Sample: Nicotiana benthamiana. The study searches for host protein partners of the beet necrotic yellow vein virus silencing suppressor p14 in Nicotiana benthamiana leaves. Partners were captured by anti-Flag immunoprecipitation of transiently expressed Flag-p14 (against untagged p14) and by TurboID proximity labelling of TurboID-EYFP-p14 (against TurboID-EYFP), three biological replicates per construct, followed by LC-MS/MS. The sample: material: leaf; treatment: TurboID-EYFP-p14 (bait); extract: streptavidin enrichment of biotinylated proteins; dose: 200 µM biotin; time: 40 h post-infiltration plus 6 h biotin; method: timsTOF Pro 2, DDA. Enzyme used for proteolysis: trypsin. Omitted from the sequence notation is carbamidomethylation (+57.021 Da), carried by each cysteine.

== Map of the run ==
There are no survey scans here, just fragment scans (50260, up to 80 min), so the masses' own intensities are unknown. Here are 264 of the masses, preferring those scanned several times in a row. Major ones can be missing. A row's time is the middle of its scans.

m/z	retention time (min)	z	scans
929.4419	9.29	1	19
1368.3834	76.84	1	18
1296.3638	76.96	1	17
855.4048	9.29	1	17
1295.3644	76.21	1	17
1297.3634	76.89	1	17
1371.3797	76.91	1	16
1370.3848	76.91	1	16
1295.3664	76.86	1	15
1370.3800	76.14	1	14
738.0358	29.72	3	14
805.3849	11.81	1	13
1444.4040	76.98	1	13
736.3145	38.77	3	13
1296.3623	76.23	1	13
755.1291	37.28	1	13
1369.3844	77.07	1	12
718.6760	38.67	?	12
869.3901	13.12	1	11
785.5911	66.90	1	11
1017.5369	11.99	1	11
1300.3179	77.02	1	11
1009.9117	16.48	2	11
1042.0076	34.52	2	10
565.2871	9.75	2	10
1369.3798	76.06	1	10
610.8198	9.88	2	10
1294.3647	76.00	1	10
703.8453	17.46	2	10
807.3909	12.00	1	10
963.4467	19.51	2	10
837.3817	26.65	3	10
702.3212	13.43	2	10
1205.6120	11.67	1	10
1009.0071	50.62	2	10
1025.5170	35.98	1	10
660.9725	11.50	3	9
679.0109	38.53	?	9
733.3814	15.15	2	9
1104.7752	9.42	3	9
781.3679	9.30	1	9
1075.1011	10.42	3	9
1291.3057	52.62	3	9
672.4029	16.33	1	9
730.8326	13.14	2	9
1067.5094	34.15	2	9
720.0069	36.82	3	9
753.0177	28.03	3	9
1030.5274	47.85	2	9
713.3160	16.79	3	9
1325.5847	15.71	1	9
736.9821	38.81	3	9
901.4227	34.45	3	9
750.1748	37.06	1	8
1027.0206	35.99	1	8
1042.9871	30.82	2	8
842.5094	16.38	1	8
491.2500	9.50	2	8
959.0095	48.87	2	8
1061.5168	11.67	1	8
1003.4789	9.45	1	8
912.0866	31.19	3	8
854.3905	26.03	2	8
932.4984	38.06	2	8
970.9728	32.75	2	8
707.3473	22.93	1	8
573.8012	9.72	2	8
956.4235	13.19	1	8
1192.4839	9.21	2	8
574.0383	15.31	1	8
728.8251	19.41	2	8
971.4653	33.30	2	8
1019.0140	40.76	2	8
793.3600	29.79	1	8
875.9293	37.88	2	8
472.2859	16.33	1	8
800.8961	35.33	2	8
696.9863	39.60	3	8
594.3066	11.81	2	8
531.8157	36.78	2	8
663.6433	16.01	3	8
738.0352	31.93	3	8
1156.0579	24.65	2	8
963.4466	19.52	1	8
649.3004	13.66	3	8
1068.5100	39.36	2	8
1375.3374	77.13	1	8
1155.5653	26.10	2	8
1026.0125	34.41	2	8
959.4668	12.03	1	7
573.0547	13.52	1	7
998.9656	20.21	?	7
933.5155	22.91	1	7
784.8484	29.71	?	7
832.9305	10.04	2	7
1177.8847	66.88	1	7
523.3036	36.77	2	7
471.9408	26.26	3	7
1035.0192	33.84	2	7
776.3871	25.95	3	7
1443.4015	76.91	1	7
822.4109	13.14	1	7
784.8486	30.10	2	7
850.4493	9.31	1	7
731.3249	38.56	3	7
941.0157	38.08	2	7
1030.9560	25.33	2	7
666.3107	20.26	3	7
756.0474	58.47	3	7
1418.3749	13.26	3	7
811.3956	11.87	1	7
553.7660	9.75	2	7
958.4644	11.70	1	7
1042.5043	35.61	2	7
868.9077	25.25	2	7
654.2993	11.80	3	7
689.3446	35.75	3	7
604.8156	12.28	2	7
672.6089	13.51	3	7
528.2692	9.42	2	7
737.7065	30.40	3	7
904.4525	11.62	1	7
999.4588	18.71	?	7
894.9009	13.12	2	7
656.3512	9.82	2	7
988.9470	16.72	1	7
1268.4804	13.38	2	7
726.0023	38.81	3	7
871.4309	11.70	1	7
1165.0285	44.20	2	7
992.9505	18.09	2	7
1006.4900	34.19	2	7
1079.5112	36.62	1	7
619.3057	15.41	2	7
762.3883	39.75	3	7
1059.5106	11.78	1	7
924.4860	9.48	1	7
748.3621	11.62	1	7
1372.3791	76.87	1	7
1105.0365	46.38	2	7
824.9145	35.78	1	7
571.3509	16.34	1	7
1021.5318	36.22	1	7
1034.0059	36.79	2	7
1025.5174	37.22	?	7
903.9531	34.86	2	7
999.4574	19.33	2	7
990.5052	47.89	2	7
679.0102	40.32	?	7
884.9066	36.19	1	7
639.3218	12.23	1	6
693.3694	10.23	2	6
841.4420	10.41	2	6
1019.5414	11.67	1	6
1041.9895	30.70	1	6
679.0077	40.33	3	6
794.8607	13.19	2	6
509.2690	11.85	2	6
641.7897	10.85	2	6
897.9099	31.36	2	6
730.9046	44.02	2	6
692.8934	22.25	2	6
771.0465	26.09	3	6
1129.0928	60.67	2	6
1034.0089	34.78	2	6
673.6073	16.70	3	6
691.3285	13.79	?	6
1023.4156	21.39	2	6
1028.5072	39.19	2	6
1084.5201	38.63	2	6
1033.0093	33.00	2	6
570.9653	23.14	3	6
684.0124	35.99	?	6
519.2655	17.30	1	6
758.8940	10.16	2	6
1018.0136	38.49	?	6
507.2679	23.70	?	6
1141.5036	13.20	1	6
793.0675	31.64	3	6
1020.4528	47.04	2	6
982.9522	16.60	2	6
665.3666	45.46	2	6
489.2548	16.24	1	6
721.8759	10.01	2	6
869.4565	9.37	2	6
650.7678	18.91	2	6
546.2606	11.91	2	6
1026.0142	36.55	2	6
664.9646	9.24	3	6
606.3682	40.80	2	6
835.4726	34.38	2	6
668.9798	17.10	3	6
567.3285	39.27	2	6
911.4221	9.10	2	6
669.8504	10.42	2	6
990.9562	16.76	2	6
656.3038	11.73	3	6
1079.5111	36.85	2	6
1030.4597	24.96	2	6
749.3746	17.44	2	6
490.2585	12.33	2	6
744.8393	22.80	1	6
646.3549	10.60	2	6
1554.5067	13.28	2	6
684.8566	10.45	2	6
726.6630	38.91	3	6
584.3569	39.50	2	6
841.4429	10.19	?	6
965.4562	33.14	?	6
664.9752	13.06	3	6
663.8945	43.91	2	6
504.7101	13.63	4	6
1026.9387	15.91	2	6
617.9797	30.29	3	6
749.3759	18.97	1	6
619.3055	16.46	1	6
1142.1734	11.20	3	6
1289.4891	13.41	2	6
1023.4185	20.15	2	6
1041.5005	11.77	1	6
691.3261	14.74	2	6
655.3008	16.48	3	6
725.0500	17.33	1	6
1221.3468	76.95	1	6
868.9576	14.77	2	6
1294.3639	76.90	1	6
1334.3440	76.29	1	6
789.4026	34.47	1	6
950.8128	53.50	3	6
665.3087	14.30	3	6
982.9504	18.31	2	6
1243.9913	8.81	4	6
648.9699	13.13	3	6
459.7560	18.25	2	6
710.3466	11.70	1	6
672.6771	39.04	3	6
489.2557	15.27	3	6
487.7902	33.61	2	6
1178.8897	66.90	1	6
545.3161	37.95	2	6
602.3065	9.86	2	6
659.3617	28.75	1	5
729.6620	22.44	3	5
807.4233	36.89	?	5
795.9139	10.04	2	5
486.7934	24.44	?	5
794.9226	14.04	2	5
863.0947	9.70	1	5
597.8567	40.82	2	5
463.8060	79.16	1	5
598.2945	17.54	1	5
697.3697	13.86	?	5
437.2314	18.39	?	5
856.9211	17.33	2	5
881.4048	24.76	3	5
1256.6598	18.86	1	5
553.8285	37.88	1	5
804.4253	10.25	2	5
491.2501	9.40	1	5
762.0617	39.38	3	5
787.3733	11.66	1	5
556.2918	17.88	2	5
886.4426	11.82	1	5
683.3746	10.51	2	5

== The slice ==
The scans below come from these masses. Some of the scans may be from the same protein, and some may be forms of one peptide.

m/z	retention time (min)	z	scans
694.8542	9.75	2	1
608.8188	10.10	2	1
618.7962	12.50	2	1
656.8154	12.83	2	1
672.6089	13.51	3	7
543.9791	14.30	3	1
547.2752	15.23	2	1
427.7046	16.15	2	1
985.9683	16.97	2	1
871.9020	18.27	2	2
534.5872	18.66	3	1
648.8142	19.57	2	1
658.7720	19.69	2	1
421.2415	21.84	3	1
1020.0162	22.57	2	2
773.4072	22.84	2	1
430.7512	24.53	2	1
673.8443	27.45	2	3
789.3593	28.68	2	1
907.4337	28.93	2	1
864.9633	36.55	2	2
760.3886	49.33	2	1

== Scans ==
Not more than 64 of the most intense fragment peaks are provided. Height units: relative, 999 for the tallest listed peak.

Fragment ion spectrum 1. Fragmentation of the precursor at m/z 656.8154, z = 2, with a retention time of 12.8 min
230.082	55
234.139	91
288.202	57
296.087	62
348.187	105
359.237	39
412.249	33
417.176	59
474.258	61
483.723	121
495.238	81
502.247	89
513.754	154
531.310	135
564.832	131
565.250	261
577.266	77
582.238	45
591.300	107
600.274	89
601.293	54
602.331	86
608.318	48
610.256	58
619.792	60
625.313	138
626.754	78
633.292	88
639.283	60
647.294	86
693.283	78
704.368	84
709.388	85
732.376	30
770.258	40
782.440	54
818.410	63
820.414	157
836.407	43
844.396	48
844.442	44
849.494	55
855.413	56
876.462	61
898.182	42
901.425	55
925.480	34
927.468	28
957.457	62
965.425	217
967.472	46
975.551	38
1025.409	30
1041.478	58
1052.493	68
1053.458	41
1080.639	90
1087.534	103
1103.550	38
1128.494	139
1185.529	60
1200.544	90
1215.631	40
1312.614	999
Peak labels:
y3	359.237
y4	474.258
y5	602.331
y7	818.410
y8	965.425
y9	1128.494
y10(2+)	600.274
b3	348.187
b5	610.256
b6-H2O	693.283
parent	1312.614
Candidates, best first:
1. IAYM(+15.99)DTQDIAR (confident)

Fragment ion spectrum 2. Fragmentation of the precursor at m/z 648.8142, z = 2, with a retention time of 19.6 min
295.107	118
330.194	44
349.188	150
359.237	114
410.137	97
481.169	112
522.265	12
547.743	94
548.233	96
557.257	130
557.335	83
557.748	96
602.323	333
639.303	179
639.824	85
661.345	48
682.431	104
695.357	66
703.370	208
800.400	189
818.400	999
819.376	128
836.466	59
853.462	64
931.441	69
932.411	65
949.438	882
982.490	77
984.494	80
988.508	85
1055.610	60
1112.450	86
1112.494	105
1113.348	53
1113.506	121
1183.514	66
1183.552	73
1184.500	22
Compared with scan 1, the neutral mass is about 16.00 Da lighter. The peaks in common include scan 1's y3, y5 and y7. Moved by the same mass: that scan's y8 to 949.438, y9 to 1112.494.
Peak labels:
y3	359.237
y5	602.323
y6	703.370
y7	818.400
y8	949.438
y9	1112.494
y10	1183.552
y7-H2O	800.400
y8-H2O	931.441
y8-NH3	932.411
y9-H2O(2+)	547.743
y9-NH3(2+)	548.233
int YMD	410.137
y9 M+1	1113.506
Candidates, best first:
1. IAYMDTQDIAR (confident)

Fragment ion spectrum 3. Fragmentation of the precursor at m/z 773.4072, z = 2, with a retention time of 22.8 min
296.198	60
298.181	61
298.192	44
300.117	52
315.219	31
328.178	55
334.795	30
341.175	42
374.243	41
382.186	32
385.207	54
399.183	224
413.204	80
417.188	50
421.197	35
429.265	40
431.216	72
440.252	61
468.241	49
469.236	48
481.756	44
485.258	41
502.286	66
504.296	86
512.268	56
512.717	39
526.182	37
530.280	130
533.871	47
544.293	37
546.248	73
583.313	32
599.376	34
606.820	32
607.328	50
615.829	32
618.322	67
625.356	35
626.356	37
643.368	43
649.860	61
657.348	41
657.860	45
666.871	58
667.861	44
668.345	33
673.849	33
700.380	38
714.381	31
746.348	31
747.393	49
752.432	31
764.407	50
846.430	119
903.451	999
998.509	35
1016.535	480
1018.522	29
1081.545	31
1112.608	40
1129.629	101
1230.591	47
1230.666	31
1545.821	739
Peak labels:
y5	618.322
y7	846.430
y8	903.451
y9	1016.535
y10	1129.629
y11	1230.666
y11(2+)	615.829
b5	530.280
b6	643.368
b7	700.380
y9-H2O	998.509
y10-NH3	1112.608
y11-NH3(2+)	607.328
y12-H2O(2+)	657.348
y12-NH3(2+)	657.860
b4-H2O	399.183
b5-H2O	512.268
b6-H2O	625.356
a5	502.286
parent-H2O(2+)	764.407
int DTTI	431.216
Candidates, best first:
1. VDTTILGLDDERAK (probable)

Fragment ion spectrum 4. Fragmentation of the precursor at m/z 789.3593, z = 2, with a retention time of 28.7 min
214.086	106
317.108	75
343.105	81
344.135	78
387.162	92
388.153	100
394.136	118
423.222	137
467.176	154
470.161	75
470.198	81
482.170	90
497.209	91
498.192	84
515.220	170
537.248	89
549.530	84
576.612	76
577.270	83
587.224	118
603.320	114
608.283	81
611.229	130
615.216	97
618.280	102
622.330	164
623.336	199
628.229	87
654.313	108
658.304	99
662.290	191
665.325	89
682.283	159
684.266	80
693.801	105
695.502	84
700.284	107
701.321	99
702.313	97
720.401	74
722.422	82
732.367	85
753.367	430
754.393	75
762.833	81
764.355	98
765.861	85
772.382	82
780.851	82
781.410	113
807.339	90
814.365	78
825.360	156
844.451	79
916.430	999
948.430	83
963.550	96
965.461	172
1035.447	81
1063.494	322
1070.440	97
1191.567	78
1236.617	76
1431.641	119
Peak labels:
y5	622.330
y6	753.367
y7	916.430
y8	1063.494
y9	1191.567
b4	387.162
b5	515.220
b6	662.290
b7	825.360
b9	1070.440
b5-H2O	497.209
b5-NH3	498.192
b7-H2O	807.339
parent-NH3(2+)	780.851
Candidates, best first:
1. ASNNQFYMNYLGR (confident)

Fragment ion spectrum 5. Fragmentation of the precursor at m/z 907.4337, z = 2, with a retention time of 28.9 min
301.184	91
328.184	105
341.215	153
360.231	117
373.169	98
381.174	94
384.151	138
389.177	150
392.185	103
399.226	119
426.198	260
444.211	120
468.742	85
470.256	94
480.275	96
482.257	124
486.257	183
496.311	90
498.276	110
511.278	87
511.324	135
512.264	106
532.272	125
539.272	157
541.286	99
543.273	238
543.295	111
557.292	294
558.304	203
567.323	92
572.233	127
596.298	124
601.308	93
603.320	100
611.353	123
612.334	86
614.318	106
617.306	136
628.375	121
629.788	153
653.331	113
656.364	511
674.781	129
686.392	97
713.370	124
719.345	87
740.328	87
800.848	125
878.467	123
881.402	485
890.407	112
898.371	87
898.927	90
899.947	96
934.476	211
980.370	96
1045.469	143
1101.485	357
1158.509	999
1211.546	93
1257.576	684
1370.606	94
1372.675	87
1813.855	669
Peak labels:
y3	360.231
y5	532.272
y6	603.320
y8	881.402
y10	1101.485
y11	1158.509
y12	1257.576
b5	444.211
b6	557.292
b7	656.364
b12	1211.546
b5-H2O	426.198
parent-NH3(2+)	898.927
parent	1813.855
int GIDL	399.226
Candidates, best first:
1. ASGIDLVGGYYDAGDNVK (probable)

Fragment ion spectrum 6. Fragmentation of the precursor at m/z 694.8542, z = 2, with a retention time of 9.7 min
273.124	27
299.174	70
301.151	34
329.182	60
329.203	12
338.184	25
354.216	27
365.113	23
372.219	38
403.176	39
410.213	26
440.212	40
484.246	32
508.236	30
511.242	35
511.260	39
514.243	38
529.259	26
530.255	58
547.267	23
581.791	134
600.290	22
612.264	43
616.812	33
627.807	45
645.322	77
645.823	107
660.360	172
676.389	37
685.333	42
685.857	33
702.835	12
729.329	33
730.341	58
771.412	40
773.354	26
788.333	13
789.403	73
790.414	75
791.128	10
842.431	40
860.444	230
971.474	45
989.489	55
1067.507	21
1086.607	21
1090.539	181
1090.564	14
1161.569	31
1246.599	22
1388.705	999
Peak labels:
y5	660.360
y6	789.403
y7	860.444
y8	989.489
y9	1090.539
y10	1161.569
y11(2+)	616.812
y12(2+)	645.322
b4	299.174
b6	529.259
b7	600.290
b8	729.329
b9	842.431
b10	971.474
y4-NH3	530.255
y6-H2O	771.412
b6-H2O	511.260
parent-H2O(2+)	685.857
parent	1388.705
int GAAT	301.151
y12(2+) M+1	645.823
Candidates, best first:
1. VGAATEAELEDRK (confident)

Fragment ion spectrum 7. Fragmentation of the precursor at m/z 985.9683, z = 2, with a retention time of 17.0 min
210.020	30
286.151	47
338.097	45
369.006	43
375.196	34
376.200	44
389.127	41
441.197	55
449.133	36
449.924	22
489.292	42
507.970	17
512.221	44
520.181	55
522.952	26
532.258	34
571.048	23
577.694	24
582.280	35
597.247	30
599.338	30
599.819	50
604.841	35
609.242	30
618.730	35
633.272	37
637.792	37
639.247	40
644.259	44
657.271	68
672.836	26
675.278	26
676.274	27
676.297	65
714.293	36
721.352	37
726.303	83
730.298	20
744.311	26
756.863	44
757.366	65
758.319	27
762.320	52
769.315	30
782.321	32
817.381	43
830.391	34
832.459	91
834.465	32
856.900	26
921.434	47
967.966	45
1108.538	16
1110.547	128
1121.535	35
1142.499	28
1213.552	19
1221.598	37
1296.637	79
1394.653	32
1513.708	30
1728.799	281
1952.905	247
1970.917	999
Peak labels:
y3	375.196
y7	832.459
y9	1110.547
y11	1296.637
y13(2+)	756.863
y15	1728.799
y16(2+)	921.434
b6	675.278
b7	762.320
y2-H2O	286.151
y12-NH3	1394.653
b4-H2O	441.197
b6-H2O	657.271
b7-H2O	744.311
parent	1970.917
y13(2+) M+1	757.366
Candidates, best first:
1. ELSETDSVYDSEKLAER (confident)

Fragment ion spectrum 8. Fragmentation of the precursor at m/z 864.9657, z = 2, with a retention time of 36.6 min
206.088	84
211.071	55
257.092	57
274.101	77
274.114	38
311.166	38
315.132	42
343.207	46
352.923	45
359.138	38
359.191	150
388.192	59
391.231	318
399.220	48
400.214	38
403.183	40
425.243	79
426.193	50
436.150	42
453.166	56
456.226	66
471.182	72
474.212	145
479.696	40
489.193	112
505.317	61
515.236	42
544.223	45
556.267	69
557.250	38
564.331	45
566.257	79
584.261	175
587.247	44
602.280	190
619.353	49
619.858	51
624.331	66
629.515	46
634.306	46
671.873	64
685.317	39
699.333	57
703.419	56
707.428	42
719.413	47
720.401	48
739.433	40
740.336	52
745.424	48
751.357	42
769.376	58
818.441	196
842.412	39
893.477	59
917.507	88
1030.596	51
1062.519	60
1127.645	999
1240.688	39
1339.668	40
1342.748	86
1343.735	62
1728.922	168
Peak labels:
y3	391.231
y6	703.419
y7	818.441
y8	917.507
y9	1030.596
y10	1127.645
y10(2+)	564.331
y12	1342.748
y12(2+)	671.873
b3	274.101
b5	474.212
b6	602.280
b7	699.333
y11-H2O(2+)	619.353
y13-H2O(2+)	719.413
b6-H2O	584.261
b9-H2O	893.477
parent	1728.922
int DAQ	315.132
int SDIS	403.183
int PLVD	425.243
y11-H2O(2+) M+1	619.858
Candidates, best first:
1. ASDISQPLVDAQIPFK (confident)

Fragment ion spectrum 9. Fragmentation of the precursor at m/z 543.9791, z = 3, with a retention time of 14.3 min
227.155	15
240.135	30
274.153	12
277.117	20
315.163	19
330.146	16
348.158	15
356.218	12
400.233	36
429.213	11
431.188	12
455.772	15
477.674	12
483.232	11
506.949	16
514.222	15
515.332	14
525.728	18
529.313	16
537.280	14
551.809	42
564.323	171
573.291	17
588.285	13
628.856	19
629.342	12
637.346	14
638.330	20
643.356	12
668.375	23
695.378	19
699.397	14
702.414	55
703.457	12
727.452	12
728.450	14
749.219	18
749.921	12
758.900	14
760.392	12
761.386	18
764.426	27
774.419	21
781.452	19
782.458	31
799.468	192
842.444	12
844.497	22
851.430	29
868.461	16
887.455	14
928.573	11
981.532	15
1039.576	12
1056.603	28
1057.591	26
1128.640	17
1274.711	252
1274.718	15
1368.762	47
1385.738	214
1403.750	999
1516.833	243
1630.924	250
Peak labels:
y6	702.414
y7	799.468
y7(2+)	400.233
y10(2+)	564.323
y11	1274.711
y12	1403.750
y13	1516.833
b3	356.218
b9	1056.603
y7-H2O	781.452
y8-NH3(2+)	455.772
y11-H2O(2+)	628.856
y11-NH3(2+)	629.342
y12-H2O	1385.738
y13-H2O(2+)	749.921
b9-NH3	1039.576
int EF	277.117
int KGE	315.163
Candidates, best first:
1. IIEFAEKPKGEQLK (confident)

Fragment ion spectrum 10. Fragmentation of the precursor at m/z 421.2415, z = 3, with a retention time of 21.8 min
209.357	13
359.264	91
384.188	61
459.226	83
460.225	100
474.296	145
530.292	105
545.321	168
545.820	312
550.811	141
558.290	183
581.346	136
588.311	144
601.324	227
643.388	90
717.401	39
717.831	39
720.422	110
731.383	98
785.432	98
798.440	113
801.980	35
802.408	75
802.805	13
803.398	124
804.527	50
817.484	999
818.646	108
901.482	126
Peak labels:
y3	359.264
y4	474.296
y6	720.422
y7	817.484
y10(2+)	545.321
int PFVD	459.226
int PFVDV	558.290
Candidates, best first:
1. TASGKPFVDVLK (probable)

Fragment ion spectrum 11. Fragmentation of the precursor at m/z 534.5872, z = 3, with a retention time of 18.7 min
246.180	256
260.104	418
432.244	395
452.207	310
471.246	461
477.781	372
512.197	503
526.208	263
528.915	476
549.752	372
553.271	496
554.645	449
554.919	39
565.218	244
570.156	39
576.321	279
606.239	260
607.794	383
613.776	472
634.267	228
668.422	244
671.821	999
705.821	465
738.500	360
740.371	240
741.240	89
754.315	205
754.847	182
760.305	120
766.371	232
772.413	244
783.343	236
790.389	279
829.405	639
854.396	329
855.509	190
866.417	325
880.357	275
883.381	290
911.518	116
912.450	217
Peak labels:
y2	246.180
y4	432.244
y9(2+)	471.246
y12(2+)	607.794
y14(2+)	671.821
b2	260.104
b13-H2O(2+)	634.267
Candidates, best first:
1. QMGASGELGHAMDAVK (possible)

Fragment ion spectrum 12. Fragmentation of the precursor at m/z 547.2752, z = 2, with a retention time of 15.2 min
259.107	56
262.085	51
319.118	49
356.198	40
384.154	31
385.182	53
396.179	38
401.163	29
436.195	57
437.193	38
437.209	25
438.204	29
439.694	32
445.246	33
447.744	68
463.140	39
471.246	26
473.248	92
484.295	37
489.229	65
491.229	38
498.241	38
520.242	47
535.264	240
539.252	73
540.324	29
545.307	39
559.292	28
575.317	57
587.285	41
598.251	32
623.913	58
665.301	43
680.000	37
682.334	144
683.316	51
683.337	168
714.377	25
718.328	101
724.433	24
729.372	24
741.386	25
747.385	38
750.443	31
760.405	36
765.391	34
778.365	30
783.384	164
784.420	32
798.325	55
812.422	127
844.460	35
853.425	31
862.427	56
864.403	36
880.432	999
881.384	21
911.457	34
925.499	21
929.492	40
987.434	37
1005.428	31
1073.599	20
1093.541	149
Peak labels:
y3	436.195
y4	535.264
y5	682.334
y6	783.384
y7	880.432
b5	559.292
y5-NH3	665.301
y7-H2O	862.427
y8-NH3(2+)	489.229
b7-H2O	741.386
parent	1093.541
int TC	262.085
int PTFV	445.246
Candidates, best first:
1. VNPTFVTCR (confident)

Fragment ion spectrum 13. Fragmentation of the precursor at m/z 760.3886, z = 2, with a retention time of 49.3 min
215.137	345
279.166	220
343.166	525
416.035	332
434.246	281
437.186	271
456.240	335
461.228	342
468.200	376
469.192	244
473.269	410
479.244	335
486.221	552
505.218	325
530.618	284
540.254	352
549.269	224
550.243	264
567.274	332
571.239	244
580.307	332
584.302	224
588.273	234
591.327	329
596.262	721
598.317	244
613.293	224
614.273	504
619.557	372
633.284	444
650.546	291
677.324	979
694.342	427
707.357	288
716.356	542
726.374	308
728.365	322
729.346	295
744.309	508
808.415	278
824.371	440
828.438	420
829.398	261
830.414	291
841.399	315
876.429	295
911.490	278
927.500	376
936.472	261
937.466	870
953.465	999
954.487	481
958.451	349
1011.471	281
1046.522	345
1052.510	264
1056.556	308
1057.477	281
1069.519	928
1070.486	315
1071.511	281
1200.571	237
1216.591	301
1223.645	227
Peak labels: no assignments
Candidates, best first: not identified

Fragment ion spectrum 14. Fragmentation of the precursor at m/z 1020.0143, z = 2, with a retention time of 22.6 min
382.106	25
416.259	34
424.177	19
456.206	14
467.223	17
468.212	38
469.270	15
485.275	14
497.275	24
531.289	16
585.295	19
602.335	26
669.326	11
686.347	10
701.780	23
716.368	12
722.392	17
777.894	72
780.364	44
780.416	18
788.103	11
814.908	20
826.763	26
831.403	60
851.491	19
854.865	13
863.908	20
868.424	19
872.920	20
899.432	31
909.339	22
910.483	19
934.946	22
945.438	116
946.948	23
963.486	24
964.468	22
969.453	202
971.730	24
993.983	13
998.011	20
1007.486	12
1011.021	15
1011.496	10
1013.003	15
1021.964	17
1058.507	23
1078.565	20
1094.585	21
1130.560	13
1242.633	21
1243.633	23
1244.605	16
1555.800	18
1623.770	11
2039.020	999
Peak labels:
y4	416.259
y5	531.289
y6	602.335
y7	716.368
y8	831.403
y9	945.438
y10	1058.507
y12	1242.633
y15(2+)	777.894
y17(2+)	899.432
y18(2+)	934.946
y19(2+)	963.486
b7	669.326
b11	1094.585
b16	1623.770
y6-NH3	585.295
b5-H2O	467.223
b5-NH3	468.212
b8-NH3	780.364
b10-NH3	964.468
parent-H2O(2+)	1011.021
parent-NH3(2+)	1011.496
parent	2039.020
int PSQLA	497.275
y12 M+1	1243.633
Candidates, best first:
1. IGANEPSQLAINDNAN(+0.98)GLAR (confident)

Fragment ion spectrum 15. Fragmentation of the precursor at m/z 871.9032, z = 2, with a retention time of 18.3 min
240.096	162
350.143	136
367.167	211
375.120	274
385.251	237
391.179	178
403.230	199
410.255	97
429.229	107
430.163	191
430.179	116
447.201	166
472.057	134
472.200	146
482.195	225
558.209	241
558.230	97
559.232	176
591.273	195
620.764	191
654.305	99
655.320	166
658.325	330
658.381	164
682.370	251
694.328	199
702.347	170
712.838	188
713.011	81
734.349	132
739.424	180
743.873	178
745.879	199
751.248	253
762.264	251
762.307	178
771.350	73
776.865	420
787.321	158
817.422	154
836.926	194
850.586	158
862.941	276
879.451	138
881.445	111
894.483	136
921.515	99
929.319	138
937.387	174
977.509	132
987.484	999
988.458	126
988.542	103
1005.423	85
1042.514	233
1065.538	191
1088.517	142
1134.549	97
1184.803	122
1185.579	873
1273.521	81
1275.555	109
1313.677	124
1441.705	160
Peak labels:
y3	385.251
y6	702.347
y9	987.484
y10	1088.517
y11	1185.579
y13	1441.705
b3	430.179
b4	558.230
y7-H2O	771.350
y13-NH3(2+)	712.838
y14-NH3(2+)	776.865
Candidates, best first:
1. (+42.01)-MQQQPTPTSDSDLPR (confident)

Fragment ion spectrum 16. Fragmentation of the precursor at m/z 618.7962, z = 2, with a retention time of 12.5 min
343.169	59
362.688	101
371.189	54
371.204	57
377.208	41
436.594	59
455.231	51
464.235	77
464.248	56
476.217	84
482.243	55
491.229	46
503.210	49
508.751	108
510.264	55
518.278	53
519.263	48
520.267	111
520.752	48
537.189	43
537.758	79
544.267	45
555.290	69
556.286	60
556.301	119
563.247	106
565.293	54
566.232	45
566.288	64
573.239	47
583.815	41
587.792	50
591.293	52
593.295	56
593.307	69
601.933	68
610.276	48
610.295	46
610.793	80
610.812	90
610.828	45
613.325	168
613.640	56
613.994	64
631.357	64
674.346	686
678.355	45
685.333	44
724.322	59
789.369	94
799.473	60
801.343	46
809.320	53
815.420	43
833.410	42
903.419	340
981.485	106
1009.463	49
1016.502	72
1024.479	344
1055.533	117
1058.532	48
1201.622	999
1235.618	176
Peak labels:
y3	377.208
y6	674.346
y7	789.369
y8	903.419
y9	1016.502
y9(2+)	508.751
b5	563.247
parent-NH3(2+)	610.276
Candidates, best first:
1. GYLNDPEATTR (confident)

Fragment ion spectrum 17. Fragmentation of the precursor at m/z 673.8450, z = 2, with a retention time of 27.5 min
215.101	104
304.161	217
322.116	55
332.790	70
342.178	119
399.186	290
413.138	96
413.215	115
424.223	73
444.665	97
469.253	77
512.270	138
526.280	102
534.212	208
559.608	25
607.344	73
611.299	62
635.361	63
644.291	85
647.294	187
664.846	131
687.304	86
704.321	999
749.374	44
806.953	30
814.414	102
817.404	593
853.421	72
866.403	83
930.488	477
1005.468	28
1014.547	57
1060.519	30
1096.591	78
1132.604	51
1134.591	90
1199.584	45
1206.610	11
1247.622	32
Relative to scan 3, the neutral mass is about 199.12 Da lighter. Shifted by that mass: that scan's y7 to 647.294 (y5 here), y8 to 704.321 (y6 here), y9 to 817.404 (y7 here), y10 to 930.488 (y8 here).
Peak labels:
y2	304.161
y4	534.212
y5	647.294
y6	704.321
y7	817.404
y8	930.488
y10	1132.604
y11	1247.622
b2	215.101
y6-NH3	687.304
b4-H2O	399.186
b5-H2O	512.270
parent-H2O(2+)	664.846
Candidates, best first:
1. VDTTILGLDDER (confident)

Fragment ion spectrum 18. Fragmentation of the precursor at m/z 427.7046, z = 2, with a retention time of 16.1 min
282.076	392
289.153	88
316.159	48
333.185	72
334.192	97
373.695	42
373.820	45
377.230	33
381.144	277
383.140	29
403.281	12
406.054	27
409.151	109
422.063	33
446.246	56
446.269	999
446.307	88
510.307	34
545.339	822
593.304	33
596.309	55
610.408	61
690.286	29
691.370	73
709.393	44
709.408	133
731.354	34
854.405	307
Peak labels: no assignments
Candidates, best first: none found

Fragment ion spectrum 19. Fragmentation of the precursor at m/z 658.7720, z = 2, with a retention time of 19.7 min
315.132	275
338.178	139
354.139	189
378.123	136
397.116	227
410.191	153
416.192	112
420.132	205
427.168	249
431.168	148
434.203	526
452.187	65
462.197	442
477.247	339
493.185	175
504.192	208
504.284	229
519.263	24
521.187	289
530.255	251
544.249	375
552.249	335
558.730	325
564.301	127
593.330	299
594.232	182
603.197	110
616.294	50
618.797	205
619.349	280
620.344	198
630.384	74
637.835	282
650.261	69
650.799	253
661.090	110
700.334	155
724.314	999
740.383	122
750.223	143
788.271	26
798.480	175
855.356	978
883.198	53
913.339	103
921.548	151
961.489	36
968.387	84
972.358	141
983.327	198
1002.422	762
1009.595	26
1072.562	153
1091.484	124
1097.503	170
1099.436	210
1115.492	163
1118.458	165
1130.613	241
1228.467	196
Peak labels:
y4	477.247
y6	724.314
y7	855.356
y8	1002.422
y9(2+)	558.730
b3	315.132
b4	462.197
y9-NH3	1099.436
y10-NH3	1228.467
a4	434.203
parent-NH3(2+)	650.261
int CSCL	521.187
Candidates, best first:
1. AENFMCSCLGK (confident)

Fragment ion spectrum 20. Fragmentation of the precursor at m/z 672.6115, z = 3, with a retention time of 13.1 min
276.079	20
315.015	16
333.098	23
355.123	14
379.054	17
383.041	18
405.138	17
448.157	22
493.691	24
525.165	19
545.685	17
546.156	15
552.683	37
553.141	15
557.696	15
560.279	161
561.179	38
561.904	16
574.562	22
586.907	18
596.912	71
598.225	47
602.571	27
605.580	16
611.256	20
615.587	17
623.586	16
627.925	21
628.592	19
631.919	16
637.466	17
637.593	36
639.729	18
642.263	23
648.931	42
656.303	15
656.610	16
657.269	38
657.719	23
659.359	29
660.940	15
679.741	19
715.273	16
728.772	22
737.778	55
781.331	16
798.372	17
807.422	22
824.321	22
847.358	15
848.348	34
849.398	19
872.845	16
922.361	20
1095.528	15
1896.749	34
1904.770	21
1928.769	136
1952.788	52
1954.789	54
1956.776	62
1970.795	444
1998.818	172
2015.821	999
Peak labels: no assignments
Candidates, best first: no peptide assigned

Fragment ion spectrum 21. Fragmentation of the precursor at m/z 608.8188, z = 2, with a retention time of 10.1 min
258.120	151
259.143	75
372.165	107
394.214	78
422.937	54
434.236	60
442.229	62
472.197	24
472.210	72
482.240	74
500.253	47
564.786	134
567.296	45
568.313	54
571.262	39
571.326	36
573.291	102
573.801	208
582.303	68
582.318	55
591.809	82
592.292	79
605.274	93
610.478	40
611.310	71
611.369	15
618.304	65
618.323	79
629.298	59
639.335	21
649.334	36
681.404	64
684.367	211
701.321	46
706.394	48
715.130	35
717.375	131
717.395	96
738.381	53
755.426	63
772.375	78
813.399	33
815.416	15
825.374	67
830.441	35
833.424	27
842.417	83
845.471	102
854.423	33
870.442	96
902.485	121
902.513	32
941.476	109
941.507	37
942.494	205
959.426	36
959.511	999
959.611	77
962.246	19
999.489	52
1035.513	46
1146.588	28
Peak labels:
y5	618.304
y6	717.375
y7	845.471
y8	902.485
y9	959.511
y10(2+)	573.291
b2	258.120
b4	372.165
b5	500.253
b8	842.417
b9	941.476
y9-H2O	941.507
y9-NH3	942.494
y10-NH3(2+)	564.786
b5-H2O	482.240
b6-NH3	582.303
b8-NH3	825.374
int VENV	442.229
int ENVE	472.197
Candidates, best first:
1. AWGGKVENVEK (confident)

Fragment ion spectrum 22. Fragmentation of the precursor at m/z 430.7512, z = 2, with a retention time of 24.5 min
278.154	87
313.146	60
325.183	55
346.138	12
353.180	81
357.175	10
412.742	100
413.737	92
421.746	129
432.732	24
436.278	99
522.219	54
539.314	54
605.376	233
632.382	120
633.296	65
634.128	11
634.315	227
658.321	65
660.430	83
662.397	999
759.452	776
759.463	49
Peak labels:
y5	605.376
y6	662.397
y7	759.452
b4	313.146
b6	539.314
parent-H2O(2+)	421.746
Candidates, best first:
1. TPGGLIFR (confident)

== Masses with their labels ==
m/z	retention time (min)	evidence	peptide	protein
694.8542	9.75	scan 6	VGAATEAELEDRK	RuBisCO large subunit-binding protein subunit alpha (A0A1U7YDA0)
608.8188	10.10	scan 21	AWGGKVENVEK	Fructose-bisphosphate aldolase (A0A1U7WHR5)
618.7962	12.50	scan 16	GYLNDPEATTR	4CL1
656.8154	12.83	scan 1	IAYM(+15.99)DTQDIAR	Uncharacterized protein ycf39 isoform X1 (A0A1U7XVS1)
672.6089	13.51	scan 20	unassigned	-
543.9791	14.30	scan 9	IIEFAEKPKGEQLK	Glucose-1-phosphate adenylyltransferase (A0A1U7W2P2)
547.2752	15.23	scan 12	VNPTFVTCR	Endoglucanase (A0A1U7VCG3)
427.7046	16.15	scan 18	unassigned	-
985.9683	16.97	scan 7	ELSETDSVYDSEKLAER	RuBisCO large subunit-binding protein subunit alpha (A0A1U7YDA0)
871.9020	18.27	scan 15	(+42.01)-MQQQPTPTSDSDLPR	Uncharacterized protein LOC104218860 (A0A1U7VN04)
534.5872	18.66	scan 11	QMGASGELGHAMDAVK (uncertain)	Endoglucanase (A0A1U7VCG3), if the peptide is right
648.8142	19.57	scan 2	IAYMDTQDIAR	Uncharacterized protein ycf39 isoform X1 (A0A1U7XVS1)
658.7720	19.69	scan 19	AENFMCSCLGK	Endoglucanase (A0A1U7VCG3)
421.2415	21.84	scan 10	TASGKPFVDVLK	Fructose-bisphosphate aldolase (A0A1U7WHR5)
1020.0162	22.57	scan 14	IGANEPSQLAINDNAN(+0.98)GLAR	Fructose-bisphosphate aldolase (A0A1U7WHR5)
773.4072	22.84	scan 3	VDTTILGLDDERAK	Glucose-1-phosphate adenylyltransferase (A0A1U7W2P2)
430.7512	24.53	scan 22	TPGGLIFR	Endoglucanase (A0A1U7VCG3)
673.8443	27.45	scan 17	VDTTILGLDDER	Glucose-1-phosphate adenylyltransferase (A0A1U7W2P2)
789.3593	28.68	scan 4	ASNNQFYMNYLGR	Endoglucanase (A0A1U7VCG3)
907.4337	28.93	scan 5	ASGIDLVGGYYDAGDNVK	Endoglucanase (A0A1U7VCG3)
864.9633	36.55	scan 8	ASDISQPLVDAQIPFK	Uncharacterized protein LOC104218860 (A0A1U7VN04)
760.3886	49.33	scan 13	unassigned	-

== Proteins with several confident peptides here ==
- Scans 3, 9 and 17: 3 peptides of Glucose-1-phosphate adenylyltransferase (LOC104219530, A0A1U7W2P2, Nicotiana sylvestris). These scans cover residues 261-274 and 278-291 of its 520 residues.
- Scans 4, 5, 12, 19 and 22: 5 peptides of Endoglucanase (LOC104215840, A0A1U7VCG3, Nicotiana sylvestris). These scans cover residues 62-79, 245-257, 308-318, 326-333 and 420-428 of its 624 residues. Scan 11 may belong here too.
- Scans 6 and 7: 2 peptides of RuBisCO large subunit-binding protein subunit alpha (LOC104245920, A0A1U7YDA0, Nicotiana sylvestris). These scans cover residues 399-415 and 428-440 of its 589 residues.
- Scans 8 and 15: 2 peptides of Uncharacterized protein LOC104218860 (LOC104218860, A0A1U7VN04, Nicotiana sylvestris). These scans cover residues 1-15 and 123-138 of its 242 residues.
- Scans 10, 14 and 21: 3 peptides of Fructose-bisphosphate aldolase (LOC104227610, A0A1U7WHR5, Nicotiana sylvestris). These scans cover residues 83-94, 149-168 and 307-317 of its 358 residues.